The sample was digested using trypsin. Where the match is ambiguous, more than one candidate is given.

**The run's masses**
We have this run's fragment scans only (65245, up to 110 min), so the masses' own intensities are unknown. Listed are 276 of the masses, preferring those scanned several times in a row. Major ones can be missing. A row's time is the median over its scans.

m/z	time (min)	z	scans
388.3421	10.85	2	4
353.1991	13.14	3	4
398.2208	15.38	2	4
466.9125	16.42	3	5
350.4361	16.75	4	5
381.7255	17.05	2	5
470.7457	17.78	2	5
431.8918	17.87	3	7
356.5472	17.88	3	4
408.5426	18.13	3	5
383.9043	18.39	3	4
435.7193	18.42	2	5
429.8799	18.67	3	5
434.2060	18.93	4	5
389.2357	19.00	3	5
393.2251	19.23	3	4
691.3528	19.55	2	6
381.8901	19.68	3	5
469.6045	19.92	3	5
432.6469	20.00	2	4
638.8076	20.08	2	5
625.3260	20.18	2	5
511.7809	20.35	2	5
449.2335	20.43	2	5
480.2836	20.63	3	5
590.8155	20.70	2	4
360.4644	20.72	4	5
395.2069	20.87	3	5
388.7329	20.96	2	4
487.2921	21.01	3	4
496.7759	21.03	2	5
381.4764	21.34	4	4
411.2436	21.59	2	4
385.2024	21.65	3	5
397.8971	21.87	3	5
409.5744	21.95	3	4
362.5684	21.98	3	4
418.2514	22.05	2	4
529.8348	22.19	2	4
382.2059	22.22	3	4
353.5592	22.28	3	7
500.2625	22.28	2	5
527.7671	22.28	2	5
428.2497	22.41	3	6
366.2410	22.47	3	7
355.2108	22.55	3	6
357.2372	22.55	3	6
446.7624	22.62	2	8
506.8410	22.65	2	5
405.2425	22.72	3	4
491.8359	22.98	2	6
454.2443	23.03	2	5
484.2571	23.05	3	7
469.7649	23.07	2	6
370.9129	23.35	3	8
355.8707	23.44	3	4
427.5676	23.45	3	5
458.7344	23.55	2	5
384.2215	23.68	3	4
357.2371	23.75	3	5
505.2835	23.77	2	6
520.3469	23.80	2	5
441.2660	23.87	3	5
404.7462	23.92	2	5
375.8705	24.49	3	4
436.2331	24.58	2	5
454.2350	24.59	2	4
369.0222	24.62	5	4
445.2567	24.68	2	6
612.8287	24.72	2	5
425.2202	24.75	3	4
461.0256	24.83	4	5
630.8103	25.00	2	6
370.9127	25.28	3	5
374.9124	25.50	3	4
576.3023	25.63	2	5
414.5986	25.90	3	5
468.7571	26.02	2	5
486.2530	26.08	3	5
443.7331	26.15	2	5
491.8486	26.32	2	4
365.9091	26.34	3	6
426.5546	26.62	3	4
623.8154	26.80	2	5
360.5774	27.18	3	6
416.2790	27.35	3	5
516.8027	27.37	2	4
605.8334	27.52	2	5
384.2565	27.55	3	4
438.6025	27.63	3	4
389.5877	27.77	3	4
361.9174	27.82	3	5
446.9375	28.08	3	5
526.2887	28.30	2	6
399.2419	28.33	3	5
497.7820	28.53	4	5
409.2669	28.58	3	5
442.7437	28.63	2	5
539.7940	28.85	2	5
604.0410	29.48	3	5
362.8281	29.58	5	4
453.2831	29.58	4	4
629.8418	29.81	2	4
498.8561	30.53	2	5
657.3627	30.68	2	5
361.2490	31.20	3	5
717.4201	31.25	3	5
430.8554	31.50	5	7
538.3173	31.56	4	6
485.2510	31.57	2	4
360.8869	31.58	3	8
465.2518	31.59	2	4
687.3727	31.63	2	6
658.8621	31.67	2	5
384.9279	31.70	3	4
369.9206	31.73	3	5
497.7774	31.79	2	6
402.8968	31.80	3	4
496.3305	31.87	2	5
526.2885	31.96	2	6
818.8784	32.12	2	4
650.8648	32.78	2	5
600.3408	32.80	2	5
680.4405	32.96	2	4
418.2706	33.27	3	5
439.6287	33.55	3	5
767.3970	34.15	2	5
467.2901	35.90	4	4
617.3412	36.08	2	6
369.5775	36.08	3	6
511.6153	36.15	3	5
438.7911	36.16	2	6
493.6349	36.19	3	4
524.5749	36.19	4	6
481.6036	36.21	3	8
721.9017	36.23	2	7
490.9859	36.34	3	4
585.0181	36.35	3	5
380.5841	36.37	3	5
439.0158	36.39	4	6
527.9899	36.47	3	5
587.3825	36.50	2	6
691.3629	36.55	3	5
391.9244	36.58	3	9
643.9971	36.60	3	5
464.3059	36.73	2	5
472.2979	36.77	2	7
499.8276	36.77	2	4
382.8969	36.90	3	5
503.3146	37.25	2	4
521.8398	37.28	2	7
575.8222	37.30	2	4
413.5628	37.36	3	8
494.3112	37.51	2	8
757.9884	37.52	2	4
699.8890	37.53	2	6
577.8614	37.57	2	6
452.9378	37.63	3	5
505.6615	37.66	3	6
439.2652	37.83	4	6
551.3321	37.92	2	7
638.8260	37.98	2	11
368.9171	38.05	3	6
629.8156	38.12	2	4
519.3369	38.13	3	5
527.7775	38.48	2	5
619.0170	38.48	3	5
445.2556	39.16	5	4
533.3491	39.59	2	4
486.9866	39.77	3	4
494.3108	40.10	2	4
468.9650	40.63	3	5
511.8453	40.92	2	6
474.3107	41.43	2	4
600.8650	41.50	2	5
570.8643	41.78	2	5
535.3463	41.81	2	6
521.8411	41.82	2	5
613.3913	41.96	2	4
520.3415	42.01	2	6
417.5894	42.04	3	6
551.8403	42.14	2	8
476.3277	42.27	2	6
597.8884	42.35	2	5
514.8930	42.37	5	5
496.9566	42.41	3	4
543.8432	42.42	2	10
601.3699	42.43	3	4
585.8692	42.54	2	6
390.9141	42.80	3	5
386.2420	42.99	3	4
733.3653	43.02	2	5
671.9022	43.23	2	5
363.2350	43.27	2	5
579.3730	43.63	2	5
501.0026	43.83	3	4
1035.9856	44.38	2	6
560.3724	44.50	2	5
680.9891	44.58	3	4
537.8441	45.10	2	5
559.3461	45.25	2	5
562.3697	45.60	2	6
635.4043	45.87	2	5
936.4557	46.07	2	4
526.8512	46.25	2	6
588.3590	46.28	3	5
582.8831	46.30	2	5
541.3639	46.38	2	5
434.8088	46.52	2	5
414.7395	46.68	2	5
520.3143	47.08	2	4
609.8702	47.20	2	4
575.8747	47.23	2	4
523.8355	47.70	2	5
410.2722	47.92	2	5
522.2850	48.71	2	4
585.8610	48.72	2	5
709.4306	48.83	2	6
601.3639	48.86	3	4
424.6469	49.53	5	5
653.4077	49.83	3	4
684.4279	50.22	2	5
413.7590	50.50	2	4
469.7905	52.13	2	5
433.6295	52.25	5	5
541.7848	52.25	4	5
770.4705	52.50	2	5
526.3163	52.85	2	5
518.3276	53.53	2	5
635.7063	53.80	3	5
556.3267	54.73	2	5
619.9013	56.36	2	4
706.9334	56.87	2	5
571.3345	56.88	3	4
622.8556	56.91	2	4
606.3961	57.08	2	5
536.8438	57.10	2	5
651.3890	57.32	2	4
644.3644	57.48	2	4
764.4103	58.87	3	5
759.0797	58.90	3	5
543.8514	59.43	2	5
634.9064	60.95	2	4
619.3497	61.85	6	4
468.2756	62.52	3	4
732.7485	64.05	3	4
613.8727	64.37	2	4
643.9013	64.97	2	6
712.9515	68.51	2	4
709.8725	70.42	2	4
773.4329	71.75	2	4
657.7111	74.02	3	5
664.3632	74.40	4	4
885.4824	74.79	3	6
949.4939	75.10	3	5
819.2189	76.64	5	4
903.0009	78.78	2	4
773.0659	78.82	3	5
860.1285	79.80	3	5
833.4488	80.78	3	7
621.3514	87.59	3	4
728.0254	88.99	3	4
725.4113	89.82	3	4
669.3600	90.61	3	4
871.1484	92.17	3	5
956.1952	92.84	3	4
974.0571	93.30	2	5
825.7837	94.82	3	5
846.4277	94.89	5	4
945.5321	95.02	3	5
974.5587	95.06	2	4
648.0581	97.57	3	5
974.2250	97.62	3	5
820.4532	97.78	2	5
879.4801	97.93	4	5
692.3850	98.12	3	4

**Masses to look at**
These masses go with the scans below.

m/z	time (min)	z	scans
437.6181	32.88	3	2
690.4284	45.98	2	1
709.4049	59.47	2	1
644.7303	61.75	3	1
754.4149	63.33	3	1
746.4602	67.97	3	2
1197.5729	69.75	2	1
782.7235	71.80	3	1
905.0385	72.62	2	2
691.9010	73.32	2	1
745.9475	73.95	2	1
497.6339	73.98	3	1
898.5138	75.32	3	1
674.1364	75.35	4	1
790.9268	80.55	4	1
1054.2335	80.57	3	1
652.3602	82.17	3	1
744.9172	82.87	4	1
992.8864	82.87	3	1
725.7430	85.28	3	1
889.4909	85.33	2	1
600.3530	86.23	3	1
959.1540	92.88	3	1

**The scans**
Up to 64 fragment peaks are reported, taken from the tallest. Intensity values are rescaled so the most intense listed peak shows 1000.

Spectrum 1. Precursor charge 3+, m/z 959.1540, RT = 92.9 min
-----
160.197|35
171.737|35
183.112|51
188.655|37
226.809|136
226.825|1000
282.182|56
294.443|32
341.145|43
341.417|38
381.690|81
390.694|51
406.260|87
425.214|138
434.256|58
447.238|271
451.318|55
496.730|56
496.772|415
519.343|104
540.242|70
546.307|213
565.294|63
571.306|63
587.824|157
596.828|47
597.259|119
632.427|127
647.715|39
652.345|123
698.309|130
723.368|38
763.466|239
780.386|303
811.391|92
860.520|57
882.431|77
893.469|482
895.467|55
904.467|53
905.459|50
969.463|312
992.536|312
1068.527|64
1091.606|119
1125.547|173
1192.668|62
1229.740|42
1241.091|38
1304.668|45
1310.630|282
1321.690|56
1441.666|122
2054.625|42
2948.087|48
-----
Explained peaks: y3 425.214; y4 540.242; y5 597.259; y6 698.309; y7 811.391; y8 882.431; y9 969.463; y10 1068.527; y11 1125.547; y13 1310.630; y14 1441.666; b1 434.256; b2 565.294; b4 723.368; b5 780.386; b6 893.469; b7 992.536; b8 1091.606; b10 1321.690; y6-NH3²⁺ 341.145; a1 406.260
ID: (tmtpro)-EMGTGLVVTELMGQGVSAITGDYSR, probability 0.99

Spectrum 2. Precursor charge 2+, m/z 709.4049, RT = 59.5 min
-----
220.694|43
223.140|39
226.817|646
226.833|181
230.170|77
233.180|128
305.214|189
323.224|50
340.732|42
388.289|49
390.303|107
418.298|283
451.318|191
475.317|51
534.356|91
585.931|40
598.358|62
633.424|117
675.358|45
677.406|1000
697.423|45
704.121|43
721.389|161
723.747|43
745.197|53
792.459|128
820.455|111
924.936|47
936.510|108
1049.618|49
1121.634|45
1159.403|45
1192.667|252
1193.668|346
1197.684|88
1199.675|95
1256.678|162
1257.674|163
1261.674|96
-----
Explained peaks: y1 451.318; y2 598.358; y3 697.423; b1 418.298; b2 475.317; b4 721.389; b5 820.455; y2-CH4SO 534.356; y3-CH4SO 633.424; y6-CH4SO 936.510; a1 390.303; a5 792.459; precursor-CH4SO²⁺ 677.406; whole tag 305.214
ID: (tmtpro)-LGMDVM(ox)K(tmtpro), probability 0.65; else (tmtpro)-IGMDVM(ox)K(tmtpro), probability 0.35
The I/L forms fit the peaks equally well.

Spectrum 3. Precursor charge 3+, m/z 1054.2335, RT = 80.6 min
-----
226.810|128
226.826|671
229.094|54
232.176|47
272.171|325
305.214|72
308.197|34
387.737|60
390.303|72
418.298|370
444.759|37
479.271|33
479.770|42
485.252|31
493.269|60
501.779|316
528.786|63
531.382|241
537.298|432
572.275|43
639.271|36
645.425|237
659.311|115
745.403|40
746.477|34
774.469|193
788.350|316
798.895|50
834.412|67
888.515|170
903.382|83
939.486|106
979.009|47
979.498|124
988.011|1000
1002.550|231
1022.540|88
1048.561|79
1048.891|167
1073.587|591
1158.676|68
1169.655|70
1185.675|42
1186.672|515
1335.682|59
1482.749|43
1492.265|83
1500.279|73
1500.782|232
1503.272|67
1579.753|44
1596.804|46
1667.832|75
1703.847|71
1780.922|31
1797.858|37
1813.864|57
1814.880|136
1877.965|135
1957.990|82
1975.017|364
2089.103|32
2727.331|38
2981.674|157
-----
Explained peaks: y2 272.171; y5 572.275; y6 659.311; y7 788.350; y8 903.382; y9 1335.682; y10 1482.749; y11 1596.804; y11²⁺ 798.895; y12 1667.832; y12²⁺ 834.412; y13 1780.922; y14 1877.965; y14²⁺ 939.486; y15 1975.017; y15²⁺ 988.011; b1 418.298; b2 531.382; b3 645.425; b4 774.469; b5 888.515; b6 1002.550; b7 1073.587; b8 1186.672; y11-NH3 1579.753; y15-NH3 1957.990; y15-H2O²⁺ 979.009; y15-NH3²⁺ 979.498; b8-NH3 1169.655; a1 390.303; a4 746.477; a8 1158.676; precursor-NH3³⁺ 1048.561; int NN 229.094; int LPP 308.197; whole tag 305.214; precursor-NH3³⁺ iso1 1048.891
ID: (tmtpro)-LLNENNALPPLANFK(tmtpro)DESGNEPR, probability 0.99

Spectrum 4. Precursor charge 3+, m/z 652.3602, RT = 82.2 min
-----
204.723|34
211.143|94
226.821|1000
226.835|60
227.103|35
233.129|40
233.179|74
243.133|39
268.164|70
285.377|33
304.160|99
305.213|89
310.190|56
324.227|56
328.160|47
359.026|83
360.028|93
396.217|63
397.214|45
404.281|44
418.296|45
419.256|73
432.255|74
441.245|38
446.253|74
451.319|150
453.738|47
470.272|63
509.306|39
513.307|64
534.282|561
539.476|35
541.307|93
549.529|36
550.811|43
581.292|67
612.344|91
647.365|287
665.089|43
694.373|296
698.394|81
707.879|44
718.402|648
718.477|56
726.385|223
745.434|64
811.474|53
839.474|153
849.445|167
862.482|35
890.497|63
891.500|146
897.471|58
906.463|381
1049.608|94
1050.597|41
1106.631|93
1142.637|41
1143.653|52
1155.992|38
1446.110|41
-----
Explained peaks: y4 470.272; y5 541.307; y6 612.344; y7 726.385; y8 839.474; y10 1049.608; y11 1106.631; b1 419.256; b2 534.282; b3 647.365; b4 718.402; b5 849.445; b6 906.463; int PL 211.143; int GPL 268.164; int PLI 324.227; int NAAA 328.160; int PLINA 509.306; whole tag 305.213
ID: (tmtpro)-NDIAMGPLINAAALE(-h2o)R, probability 0.65; else none of these, probability 0.35

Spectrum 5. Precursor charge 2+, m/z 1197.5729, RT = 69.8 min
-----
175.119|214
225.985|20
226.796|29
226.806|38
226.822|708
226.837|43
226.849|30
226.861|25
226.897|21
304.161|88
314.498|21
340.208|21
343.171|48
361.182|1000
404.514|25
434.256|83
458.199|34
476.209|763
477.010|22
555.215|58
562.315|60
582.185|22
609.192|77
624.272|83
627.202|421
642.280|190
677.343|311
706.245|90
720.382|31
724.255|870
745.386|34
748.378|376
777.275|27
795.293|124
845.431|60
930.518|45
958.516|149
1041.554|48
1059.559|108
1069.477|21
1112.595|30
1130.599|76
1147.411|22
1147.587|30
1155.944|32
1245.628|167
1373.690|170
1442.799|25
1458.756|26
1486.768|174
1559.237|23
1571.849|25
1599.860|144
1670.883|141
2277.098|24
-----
Explained peaks: y1 175.119; y2 304.161; y3 361.182; y4 476.209; y5 627.202; y6 724.255; y7 795.293; b1 434.256; b2 562.315; b3 677.343; b4 748.378; b5 845.431; b6 958.516; b7 1059.559; b8 1130.599; b9 1245.628; b10 1373.690; b11 1486.768; b12 1599.860; b13 1670.883; y3-H2O 343.171; y4-H2O 458.199; y5-H2O 609.192; y6-H2O 706.245; y7-H2O 777.275; b7-H2O 1041.554; b8-H2O 1112.595; a4 720.382; a6 930.518; a12 1571.849
ID: (tmtpro)-EQDAPITADQLLAPC(triox)DGER, probability 0.90

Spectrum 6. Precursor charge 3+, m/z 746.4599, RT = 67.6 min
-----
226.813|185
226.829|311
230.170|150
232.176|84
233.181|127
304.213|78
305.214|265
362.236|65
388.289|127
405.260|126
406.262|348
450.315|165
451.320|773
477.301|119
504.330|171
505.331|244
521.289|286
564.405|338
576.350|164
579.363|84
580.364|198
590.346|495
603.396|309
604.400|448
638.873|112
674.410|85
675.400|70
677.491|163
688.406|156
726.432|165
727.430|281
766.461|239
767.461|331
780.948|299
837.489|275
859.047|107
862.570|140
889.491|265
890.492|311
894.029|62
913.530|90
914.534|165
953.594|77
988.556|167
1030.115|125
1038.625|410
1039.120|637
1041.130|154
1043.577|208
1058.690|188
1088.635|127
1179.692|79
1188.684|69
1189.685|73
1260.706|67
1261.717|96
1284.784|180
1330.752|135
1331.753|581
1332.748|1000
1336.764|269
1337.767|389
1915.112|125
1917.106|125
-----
Explained peaks: y1 451.320; y2 564.405; y3 677.491; y5 862.570; y7 1058.690; y9 1284.784; y10²⁺ 859.047; b1 406.262; b2 521.289; b3 953.594; b3²⁺ 477.301; b5 1179.692; b5²⁺ 590.346; b6²⁺ 638.873; b7²⁺ 688.406; b9²⁺ 780.948; b10²⁺ 837.489; b11²⁺ 894.029; whole tag 305.214
ID: (tmtpro)-TDK(tmtpro)PQ(deam)PVNALLK(tmtpro), probability 0.98

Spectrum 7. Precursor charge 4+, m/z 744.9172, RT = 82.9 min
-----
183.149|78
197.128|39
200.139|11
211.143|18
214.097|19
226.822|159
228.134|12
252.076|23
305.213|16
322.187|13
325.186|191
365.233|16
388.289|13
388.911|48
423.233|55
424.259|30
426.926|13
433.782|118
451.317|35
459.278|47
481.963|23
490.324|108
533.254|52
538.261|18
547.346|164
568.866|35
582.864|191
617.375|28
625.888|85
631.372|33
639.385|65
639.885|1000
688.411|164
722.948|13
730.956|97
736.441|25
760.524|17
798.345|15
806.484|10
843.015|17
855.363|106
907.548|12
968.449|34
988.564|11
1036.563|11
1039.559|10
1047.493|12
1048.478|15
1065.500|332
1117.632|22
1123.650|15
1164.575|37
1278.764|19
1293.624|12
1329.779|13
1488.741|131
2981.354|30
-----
Explained peaks: y2 322.187; y3 423.233; y4 538.261; y6 798.345; y7 855.363; y8 968.449; y9 1065.500; y9²⁺ 533.254; y10 1164.575; y13 1488.741; b2²⁺ 433.782; b3²⁺ 490.324; b4²⁺ 547.346; b5²⁺ 582.864; b6 1278.764; b6²⁺ 639.885; b7²⁺ 688.411; b10²⁺ 843.015; y9-H2O 1047.493; y9-NH3 1048.478; b6-NH3²⁺ 631.372; b8-NH3²⁺ 736.441; int PI-CO 183.149; int PV 197.128; int LN-CO 200.139; int PI 211.143; int LN 228.134; int NPI 325.186; whole tag 305.213
ID: (tmtpro)-EK(tmtpro)LNANPIPVQVPIGMEDTFR, probability 0.99

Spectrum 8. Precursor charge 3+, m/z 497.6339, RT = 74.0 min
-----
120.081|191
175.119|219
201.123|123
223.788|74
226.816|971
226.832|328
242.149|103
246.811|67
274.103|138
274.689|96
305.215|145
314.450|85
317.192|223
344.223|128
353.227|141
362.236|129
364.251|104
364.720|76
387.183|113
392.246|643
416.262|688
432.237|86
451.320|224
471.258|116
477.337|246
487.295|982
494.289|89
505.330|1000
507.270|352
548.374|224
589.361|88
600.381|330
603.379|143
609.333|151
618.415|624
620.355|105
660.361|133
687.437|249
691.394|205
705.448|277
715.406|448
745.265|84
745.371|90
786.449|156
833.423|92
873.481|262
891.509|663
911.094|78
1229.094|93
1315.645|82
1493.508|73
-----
Explained peaks: y1 175.119; y3 317.192; y4 416.262; y5 487.295; y6 600.381; y7 715.406; y8 786.449; y9 873.481; b1 392.246; b2 505.330; b3 618.415; b4 705.448; b6 891.509; b4-H2O 687.437; a1 364.251; a2 477.337; int LS 201.123; int AVA 242.149; int SAD 274.103; whole tag 305.215
ID: (tmtpro)-SILSADLAVAAR, probability 0.99

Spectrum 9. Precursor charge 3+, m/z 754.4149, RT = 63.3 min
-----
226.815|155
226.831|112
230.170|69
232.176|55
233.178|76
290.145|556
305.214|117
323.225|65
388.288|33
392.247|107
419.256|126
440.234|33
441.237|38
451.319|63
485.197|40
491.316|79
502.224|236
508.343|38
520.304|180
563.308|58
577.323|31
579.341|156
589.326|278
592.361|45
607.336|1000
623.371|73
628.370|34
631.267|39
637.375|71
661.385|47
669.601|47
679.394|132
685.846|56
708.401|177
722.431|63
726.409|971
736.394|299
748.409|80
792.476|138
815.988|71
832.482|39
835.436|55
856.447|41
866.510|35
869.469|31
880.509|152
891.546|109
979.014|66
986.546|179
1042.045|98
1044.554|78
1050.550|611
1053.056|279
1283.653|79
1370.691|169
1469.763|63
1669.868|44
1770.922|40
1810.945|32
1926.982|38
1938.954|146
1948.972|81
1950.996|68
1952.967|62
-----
Explained peaks: y2 290.145; y4 502.224; y5 631.267; y8 1283.653; y9 1370.691; y9²⁺ 685.846; y10 1469.763; y12 1669.868; y12²⁺ 835.436; y13 1770.922; b1 392.247; b2 491.316; b3 592.361; b4 679.394; b5 792.476; b6 891.546; b10²⁺ 815.988; b11²⁺ 880.509; b13²⁺ 986.546; y4-NH3 485.197; b4-H2O 661.385; precursor-H2O³⁺ 748.409; whole tag 305.214
ID: (tmtpro)-SVTSLVSGYK(tmtpro)EPDDR, probability 0.99

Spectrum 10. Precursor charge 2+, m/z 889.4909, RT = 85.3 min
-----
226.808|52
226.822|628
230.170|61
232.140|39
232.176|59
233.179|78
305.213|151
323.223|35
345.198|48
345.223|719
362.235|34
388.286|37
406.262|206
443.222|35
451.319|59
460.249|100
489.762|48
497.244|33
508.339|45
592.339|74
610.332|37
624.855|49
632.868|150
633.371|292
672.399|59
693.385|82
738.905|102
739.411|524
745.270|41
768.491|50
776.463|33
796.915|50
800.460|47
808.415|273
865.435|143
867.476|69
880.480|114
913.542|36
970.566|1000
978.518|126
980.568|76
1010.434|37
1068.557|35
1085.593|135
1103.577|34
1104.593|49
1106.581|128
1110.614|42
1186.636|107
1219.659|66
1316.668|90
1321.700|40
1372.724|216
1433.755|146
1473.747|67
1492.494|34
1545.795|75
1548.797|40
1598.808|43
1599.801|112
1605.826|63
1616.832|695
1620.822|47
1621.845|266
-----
Explained peaks: y2 232.140; y3 345.223; y4 460.249; y6 672.399; y7 800.460; y8 913.542; y9 970.566; y10 1085.593; y11 1186.636; y12 1372.724; b1 406.262; b2 592.339; b3 693.385; b4 808.415; b5 865.435; b6 978.518; b7 1106.581; b8 1219.659; b10 1433.755; y4-NH3 443.222; y10-NH3 1068.557; precursor-H2O²⁺ 880.480; whole tag 305.213
ID: (tmtpro)-TWTN(deam)GLQLVDLGR, probability 0.99

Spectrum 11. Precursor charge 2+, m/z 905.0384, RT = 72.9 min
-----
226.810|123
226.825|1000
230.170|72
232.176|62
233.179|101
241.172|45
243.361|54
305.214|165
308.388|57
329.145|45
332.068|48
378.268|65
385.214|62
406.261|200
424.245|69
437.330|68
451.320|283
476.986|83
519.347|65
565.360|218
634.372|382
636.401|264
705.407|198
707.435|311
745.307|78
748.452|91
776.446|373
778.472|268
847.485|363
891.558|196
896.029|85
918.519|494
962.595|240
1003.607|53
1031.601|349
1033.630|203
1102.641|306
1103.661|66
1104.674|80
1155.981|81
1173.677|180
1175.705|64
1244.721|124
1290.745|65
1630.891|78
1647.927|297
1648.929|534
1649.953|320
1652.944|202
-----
Explained peaks: y1 451.320; y2 565.360; y3 636.401; y4 707.435; y5 778.472; y6 891.558; y7 962.595; y8 1033.630; y9 1104.674; y10 1175.705; y11 1290.745; b1 406.261; b2 519.347; b3 634.372; b4 705.407; b5 776.446; b6 847.485; b7 918.519; b8 1031.601; b9 1102.641; b10 1173.677; b11 1244.721; a1 378.268; a5 748.452; a8 1003.607; precursor-H2O²⁺ 896.029; int DAAA 329.145; whole tag 305.214
ID: (tmtpro)-TLDAAAALAAANK(tmtpro), probability 0.99

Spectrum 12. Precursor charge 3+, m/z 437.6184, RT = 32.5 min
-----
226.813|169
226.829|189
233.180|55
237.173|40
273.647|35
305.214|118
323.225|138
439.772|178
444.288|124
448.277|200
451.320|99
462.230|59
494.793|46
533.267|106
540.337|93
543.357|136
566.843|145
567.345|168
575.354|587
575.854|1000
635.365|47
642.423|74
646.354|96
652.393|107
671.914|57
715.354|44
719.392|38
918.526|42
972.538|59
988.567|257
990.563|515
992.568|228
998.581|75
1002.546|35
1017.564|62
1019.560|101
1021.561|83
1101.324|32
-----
Explained peaks: no ion series assigned
ID: not identified

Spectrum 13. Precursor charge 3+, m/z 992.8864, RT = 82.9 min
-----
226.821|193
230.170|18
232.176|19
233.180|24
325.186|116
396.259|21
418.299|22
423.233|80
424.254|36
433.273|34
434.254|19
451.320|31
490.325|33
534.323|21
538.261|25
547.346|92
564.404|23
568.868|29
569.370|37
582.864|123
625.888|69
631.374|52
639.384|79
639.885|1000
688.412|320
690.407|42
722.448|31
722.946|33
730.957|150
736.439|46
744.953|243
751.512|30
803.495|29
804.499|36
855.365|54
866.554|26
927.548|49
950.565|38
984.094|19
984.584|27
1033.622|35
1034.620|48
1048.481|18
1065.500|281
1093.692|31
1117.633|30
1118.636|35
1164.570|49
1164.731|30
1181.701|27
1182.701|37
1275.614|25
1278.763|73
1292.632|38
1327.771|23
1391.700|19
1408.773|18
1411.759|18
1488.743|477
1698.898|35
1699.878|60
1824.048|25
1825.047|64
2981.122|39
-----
The same neutral mass as scan 7, at another charge and at about the same time. The peaks in common include scan 7's b6²⁺, b7²⁺, y3, y4, y7, y9, y10 and y13.
Explained peaks: y3 423.233; y4 538.261; y7 855.365; y9 1065.500; y10 1164.570; y11 1292.632; y12 1391.700; y13 1488.743; y15 1698.898; b1 434.254; b2 866.554; b3²⁺ 490.325; b4 1093.692; b4²⁺ 547.346; b5 1164.731; b5²⁺ 582.864; b6 1278.763; b6²⁺ 639.885; b7²⁺ 688.412; b8²⁺ 744.953; y9-NH3 1048.481; b6-NH3²⁺ 631.374; b8-NH3²⁺ 736.439; int NPI 325.186; int PVQV 424.254
ID: (tmtpro)-EK(tmtpro)LNANPIPVQVPIGMEDTFR, probability 0.99
Likely co-fragmented peptide: (tmtpro)-QTGVIFPADSVK(tmtpro)L (2+), giving b2 534.323; y2 564.404; b4 690.407; b5 803.495; b6 950.565; y7 1033.622

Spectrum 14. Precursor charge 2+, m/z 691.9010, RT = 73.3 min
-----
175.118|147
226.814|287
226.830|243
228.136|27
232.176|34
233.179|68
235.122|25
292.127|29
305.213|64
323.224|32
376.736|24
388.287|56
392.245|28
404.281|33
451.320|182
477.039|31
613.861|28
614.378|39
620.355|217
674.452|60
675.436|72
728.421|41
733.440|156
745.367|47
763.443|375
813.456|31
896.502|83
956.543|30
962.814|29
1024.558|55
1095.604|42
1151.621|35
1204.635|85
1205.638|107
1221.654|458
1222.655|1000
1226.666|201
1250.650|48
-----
Explained peaks: y1 175.118; y6 763.443; b1 392.245; b3 620.355; b4 733.440; b5 896.502; b6 1024.558; b7 1095.604; whole tag 305.213
ID: (tmtpro)-SLDIYQALR, probability 0.99

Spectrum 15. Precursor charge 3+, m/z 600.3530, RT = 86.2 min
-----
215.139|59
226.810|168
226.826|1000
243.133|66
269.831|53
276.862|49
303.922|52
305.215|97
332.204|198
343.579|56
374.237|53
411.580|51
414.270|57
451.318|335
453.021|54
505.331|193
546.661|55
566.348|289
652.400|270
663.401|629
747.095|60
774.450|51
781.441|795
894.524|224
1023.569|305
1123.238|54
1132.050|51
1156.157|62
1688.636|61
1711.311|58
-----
Explained peaks: y1 451.318; y2 566.348; y3 663.401; y3²⁺ 332.204; b2 505.331; b3 652.400; b4 781.441; b5 894.524; b6 1023.569; int EL-CO 215.139; int EL 243.133; whole tag 305.215
ID: (tmtpro)-SIFELELPDK(tmtpro), probability 0.99

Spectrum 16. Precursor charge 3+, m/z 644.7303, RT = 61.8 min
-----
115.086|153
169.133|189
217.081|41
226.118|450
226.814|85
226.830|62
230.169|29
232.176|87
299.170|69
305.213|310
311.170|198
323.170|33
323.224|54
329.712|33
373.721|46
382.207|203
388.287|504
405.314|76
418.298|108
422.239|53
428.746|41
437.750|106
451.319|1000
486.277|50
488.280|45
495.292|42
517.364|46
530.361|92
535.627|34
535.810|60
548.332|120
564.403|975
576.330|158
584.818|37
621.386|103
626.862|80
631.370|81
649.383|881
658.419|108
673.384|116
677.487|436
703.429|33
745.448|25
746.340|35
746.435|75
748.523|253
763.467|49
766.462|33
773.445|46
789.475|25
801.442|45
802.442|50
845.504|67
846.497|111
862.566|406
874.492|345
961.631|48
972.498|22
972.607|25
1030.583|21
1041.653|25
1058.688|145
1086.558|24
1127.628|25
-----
Relative to scan 6, the neutral mass is about 305.19 Da lighter. The peaks in common include scan 6's y1, y2, y3, y5 and y7. Moved by the same mass, divided by the ion's charge: scan 6's b5 to 874.492, b5²⁺ to 437.750, b6²⁺ to 486.277, b7²⁺ to 535.810.
Explained peaks: y1 451.319; y2 564.403; y3 677.487; y4 748.523; y5 862.566; y6 961.631; y7 1058.688; b2 217.081; b3 649.383; b4 746.435; b4²⁺ 373.721; b5 874.492; b5²⁺ 437.750; b6²⁺ 486.277; b7²⁺ 535.810; y7-NH3 1041.653; b3-H2O 631.370; b5-H2O²⁺ 428.746; a3 621.386; a5 846.497; int PQ 226.118; int NAL 299.170; int PVN 311.170; int PQP 323.170; int PVNA 382.207; int PQPV 422.239; int PVNAL 495.292; int K(tmtpro)P 530.361; int DK(tmtpro) 548.332; int K(tmtpro)PQ 658.419; int DK(tmtpro)PQ 773.445; whole tag 305.213
ID: TDK(tmtpro)PQPVNALLK(tmtpro), probability 0.99

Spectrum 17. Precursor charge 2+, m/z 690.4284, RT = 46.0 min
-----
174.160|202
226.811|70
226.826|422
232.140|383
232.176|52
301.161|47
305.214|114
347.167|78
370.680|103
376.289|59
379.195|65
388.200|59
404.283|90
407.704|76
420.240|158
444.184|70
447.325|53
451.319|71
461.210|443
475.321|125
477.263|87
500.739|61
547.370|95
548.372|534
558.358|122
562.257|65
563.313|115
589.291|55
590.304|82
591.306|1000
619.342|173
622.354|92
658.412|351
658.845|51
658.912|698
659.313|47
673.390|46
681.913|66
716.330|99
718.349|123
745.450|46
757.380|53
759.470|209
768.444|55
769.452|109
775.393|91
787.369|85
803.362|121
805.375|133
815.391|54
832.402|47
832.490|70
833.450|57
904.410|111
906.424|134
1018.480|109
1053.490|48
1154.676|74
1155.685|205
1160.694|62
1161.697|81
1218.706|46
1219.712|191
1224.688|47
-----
Explained peaks: y1 451.319; y2 548.372; b1 404.283; b4 745.450; b5 832.490; a1 376.289; precursor-NH3²⁺ 681.913; whole tag 305.214
ID: (tmtpro)-VINNSPK(tmtpro), probability 0.30; else none of these, probability 0.70

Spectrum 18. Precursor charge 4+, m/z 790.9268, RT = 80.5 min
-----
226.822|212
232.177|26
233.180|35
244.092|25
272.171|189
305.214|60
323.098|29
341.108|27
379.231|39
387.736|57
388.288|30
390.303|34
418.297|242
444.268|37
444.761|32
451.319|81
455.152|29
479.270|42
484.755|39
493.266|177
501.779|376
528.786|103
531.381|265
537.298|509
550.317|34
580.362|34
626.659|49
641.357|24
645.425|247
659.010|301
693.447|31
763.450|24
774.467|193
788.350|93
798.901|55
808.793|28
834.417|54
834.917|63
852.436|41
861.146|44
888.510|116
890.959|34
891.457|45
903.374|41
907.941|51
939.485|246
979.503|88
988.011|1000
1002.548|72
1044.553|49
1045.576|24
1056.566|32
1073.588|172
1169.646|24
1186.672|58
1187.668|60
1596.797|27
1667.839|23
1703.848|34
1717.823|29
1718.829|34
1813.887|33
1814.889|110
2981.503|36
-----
The same neutral mass as scan 3, in a different charge state and at about the same time. The peaks in common include that scan's y7, y8, y11, y11²⁺, y12, y12²⁺, y14²⁺ and y15²⁺.
Explained peaks: y2 272.171; y7 788.350; y8 903.374; y11 1596.797; y11²⁺ 798.901; y12 1667.839; y12²⁺ 834.417; y13²⁺ 890.959; y14²⁺ 939.485; y14³⁺ 626.659; y15²⁺ 988.011; y15³⁺ 659.010; y16²⁺ 1044.553; b1 418.297; b2 531.381; b3 645.425; b4 774.467; b5 888.510; b6 1002.548; b7 1073.588; b8 1186.672; y15-NH3²⁺ 979.503; b7-NH3 1056.566; b8-NH3 1169.646; a1 390.303; int NE 244.092; int ALPP 379.231; whole tag 305.214; y12²⁺ iso1 834.917; y13²⁺ iso1 891.457; b8 iso1 1187.668
ID: (tmtpro)-LLNENNALPPLANFK(tmtpro)DESGNEPR, probability 0.99

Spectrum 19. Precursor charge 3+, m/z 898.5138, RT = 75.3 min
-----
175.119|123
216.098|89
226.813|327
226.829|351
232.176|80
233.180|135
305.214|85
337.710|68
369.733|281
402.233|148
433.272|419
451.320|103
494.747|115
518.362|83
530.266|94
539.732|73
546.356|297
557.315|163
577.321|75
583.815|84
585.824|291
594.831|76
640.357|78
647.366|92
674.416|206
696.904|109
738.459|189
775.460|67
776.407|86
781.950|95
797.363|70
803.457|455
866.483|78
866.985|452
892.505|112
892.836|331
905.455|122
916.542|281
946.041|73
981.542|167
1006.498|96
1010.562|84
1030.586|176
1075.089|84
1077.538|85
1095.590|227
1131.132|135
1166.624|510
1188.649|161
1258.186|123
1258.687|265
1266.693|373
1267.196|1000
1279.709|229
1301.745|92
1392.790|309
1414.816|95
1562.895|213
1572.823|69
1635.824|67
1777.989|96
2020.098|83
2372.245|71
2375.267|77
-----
Explained peaks: y1 175.119; y3 738.459; y3²⁺ 369.733; y6 981.542; y7 1095.590; y8 1166.624; y8²⁺ 583.815; y9 1279.709; y9²⁺ 640.357; y10 1392.790; y10²⁺ 696.904; y12 1562.895; y12²⁺ 781.950; y14 1777.989; y15²⁺ 946.041; y16 2020.098; y16²⁺ 1010.562; y18²⁺ 1131.132; b1 433.272; b2 546.356; b3 674.416; b4 803.457; b5 916.542; b6 1030.586; b8 1188.649; b9 1301.745; b10 1414.816; a2 518.362; a4 775.460; precursor-H2O³⁺ 892.505; precursor-NH3³⁺ 892.836; int NT 216.098; whole tag 305.214
ID: (tmtpro)-QIQEINTGILIANGADMK(tmtpro)R, probability 0.99

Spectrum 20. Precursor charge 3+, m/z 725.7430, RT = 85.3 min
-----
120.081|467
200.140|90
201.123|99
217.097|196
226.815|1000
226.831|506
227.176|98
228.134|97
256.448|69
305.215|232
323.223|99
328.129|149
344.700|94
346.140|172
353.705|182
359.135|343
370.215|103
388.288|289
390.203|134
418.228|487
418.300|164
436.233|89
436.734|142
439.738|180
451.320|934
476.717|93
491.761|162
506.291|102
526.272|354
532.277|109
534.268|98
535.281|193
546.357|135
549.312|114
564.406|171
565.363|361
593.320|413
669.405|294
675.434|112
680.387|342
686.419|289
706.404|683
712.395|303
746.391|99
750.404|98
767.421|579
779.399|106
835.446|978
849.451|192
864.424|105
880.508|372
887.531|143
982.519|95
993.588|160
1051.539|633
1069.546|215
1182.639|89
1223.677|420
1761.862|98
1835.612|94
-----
Explained peaks: y1 451.320; y2 565.363; y3 680.387; y4 767.421; y5 880.508; y6 993.588; b2 506.291; b3 593.320; b4 706.404; b5 835.446; b6 982.519; b7 1069.546; b8 1182.639; y4-NH3 750.404; b7-H2O 1051.539; int SL 201.123; int LL 227.176; int LEF 390.203; immonium F 120.081; whole tag 305.215
ID: (tmtpro)-SNSLEFSLLLSDNK(tmtpro), probability 0.99

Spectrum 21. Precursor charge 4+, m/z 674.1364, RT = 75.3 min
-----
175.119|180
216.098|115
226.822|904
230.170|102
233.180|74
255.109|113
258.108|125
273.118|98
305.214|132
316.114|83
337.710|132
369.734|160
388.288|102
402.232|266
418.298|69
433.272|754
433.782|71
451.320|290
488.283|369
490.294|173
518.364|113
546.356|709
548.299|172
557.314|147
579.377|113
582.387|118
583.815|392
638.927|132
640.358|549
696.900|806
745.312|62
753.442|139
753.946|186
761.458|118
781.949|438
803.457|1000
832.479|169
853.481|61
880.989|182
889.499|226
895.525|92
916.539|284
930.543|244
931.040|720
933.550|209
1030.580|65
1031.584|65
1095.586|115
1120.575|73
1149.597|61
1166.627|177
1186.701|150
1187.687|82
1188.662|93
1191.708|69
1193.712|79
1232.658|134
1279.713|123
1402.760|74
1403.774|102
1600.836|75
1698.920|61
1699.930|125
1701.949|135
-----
Same neutral mass as scan 19, at another charge and at about the same time. Recurring here: scan 19's y3²⁺, y7, y8, y8²⁺, y9, y9²⁺, y10²⁺ and y12²⁺.
Explained peaks: y1 175.119; y3²⁺ 369.734; y4 853.481; y7 1095.586; y7²⁺ 548.299; y8 1166.627; y8²⁺ 583.815; y9 1279.713; y9²⁺ 640.358; y10²⁺ 696.900; y11²⁺ 753.442; y12²⁺ 781.949; y13²⁺ 832.479; y14²⁺ 889.499; b1 433.272; b2 546.356; b4 803.457; b5 916.539; b6 1030.580; b8 1188.662; y8-NH3 1149.597; y14-NH3²⁺ 880.989; a2 518.364; int NT 216.098; int NTG-H2O 255.109; int QE 258.108; int NTG 273.118; whole tag 305.214; y11²⁺ iso1 753.946; b6 iso1 1031.584
ID: (tmtpro)-QIQEINTGILIANGADMK(tmtpro)R, probability 0.99

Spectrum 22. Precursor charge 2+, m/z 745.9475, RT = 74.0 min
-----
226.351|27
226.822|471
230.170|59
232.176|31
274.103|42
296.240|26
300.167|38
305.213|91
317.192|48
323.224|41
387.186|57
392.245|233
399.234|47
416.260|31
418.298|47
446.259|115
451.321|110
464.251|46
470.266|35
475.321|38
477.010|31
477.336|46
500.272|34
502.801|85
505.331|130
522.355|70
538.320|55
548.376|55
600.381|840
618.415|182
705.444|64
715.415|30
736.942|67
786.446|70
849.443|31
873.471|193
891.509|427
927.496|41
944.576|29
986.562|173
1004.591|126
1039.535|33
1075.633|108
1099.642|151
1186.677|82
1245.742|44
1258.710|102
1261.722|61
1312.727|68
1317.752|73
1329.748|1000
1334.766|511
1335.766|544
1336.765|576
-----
The same neutral mass as scan 8, in a different charge state and at about the same time. The peaks in common include scan 8's b4, b6, y3, y4, y6, y7, y8 and y9.
Explained peaks: y3 317.192; y4 416.260; y6 600.381; y7 715.415; y8 786.446; y9 873.471; y10 986.562; y11 1099.642; b1 392.245; b2 505.331; b3 618.415; b4 705.444; b6 891.509; b7 1004.591; b8 1075.633; b10 1245.742; y3-NH3 300.167; y4-NH3 399.234; y5-NH3 470.266; a2 477.336; precursor-H2O²⁺ 736.942; int SAD 274.103; int LSAD 387.186; whole tag 305.213
ID: (tmtpro)-SILSADLAVAAR, probability 0.99

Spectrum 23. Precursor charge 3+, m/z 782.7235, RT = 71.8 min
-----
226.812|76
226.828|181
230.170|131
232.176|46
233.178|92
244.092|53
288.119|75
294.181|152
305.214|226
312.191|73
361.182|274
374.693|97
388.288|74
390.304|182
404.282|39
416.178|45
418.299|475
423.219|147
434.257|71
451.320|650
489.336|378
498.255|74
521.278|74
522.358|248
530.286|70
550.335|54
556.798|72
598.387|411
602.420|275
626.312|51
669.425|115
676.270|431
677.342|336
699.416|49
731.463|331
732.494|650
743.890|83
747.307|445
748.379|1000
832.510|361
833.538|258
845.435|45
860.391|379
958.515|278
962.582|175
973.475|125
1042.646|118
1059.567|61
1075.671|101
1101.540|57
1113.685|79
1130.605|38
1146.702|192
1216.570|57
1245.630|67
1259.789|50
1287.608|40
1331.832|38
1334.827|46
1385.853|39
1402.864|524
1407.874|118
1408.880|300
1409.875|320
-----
Relative to scan 5, the neutral mass is about 47.98 Da lighter. The peaks in common include scan 5's b3, b4, b5, b6, b7, b8, b9 and y3. Moved by the same mass: scan 5's y6 to 676.270, y7 to 747.307.
Explained peaks: y3 361.182; y6 676.270; y7 747.307; y8 860.391; y9 973.475; y10 1101.540; y11 1216.570; y12 1287.608; b1 434.257; b3 677.342; b4 748.379; b5 845.435; b6 958.515; b7 1059.567; b8 1130.605; b9 1245.630; int TAD 288.119; int PIT-H2O 294.181; int PIT 312.191; int TADQ 416.178; int PITAD 498.255; int PITADQ 626.312; whole tag 305.214
ID: (tmtpro)-EQDAPITADQLLAPCDGER, probability 0.99

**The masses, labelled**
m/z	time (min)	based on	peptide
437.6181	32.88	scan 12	not assigned
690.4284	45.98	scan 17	(tmtpro)-VINNSPK(tmtpro) (only a guess)
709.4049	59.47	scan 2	(tmtpro)-LGMDVM(ox)K(tmtpro) (I or L uncertain)
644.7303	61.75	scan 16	TDK(tmtpro)PQPVNALLK(tmtpro)
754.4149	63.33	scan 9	(tmtpro)-SVTSLVSGYK(tmtpro)EPDDR
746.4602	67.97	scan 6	(tmtpro)-TDK(tmtpro)PQ(deam)PVNALLK(tmtpro)
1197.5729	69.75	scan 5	(tmtpro)-EQDAPITADQLLAPC(triox)DGER
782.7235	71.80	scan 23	(tmtpro)-EQDAPITADQLLAPCDGER
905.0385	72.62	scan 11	(tmtpro)-TLDAAAALAAANK(tmtpro)
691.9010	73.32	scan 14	(tmtpro)-SLDIYQALR
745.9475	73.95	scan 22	(tmtpro)-SILSADLAVAAR
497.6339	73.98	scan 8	(tmtpro)-SILSADLAVAAR
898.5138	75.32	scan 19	(tmtpro)-QIQEINTGILIANGADMK(tmtpro)R
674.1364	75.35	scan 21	(tmtpro)-QIQEINTGILIANGADMK(tmtpro)R
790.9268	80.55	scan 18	(tmtpro)-LLNENNALPPLANFK(tmtpro)DESGNEPR
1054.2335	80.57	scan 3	(tmtpro)-LLNENNALPPLANFK(tmtpro)DESGNEPR
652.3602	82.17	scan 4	(tmtpro)-NDIAMGPLINAAALE(-h2o)R (uncertain)
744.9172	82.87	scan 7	(tmtpro)-EK(tmtpro)LNANPIPVQVPIGMEDTFR
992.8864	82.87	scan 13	(tmtpro)-EK(tmtpro)LNANPIPVQVPIGMEDTFR
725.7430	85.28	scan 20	(tmtpro)-SNSLEFSLLLSDNK(tmtpro)
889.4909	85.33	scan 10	(tmtpro)-TWTN(deam)GLQLVDLGR
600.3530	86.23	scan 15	(tmtpro)-SIFELELPDK(tmtpro)
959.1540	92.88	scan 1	(tmtpro)-EMGTGLVVTELMGQGVSAITGDYSR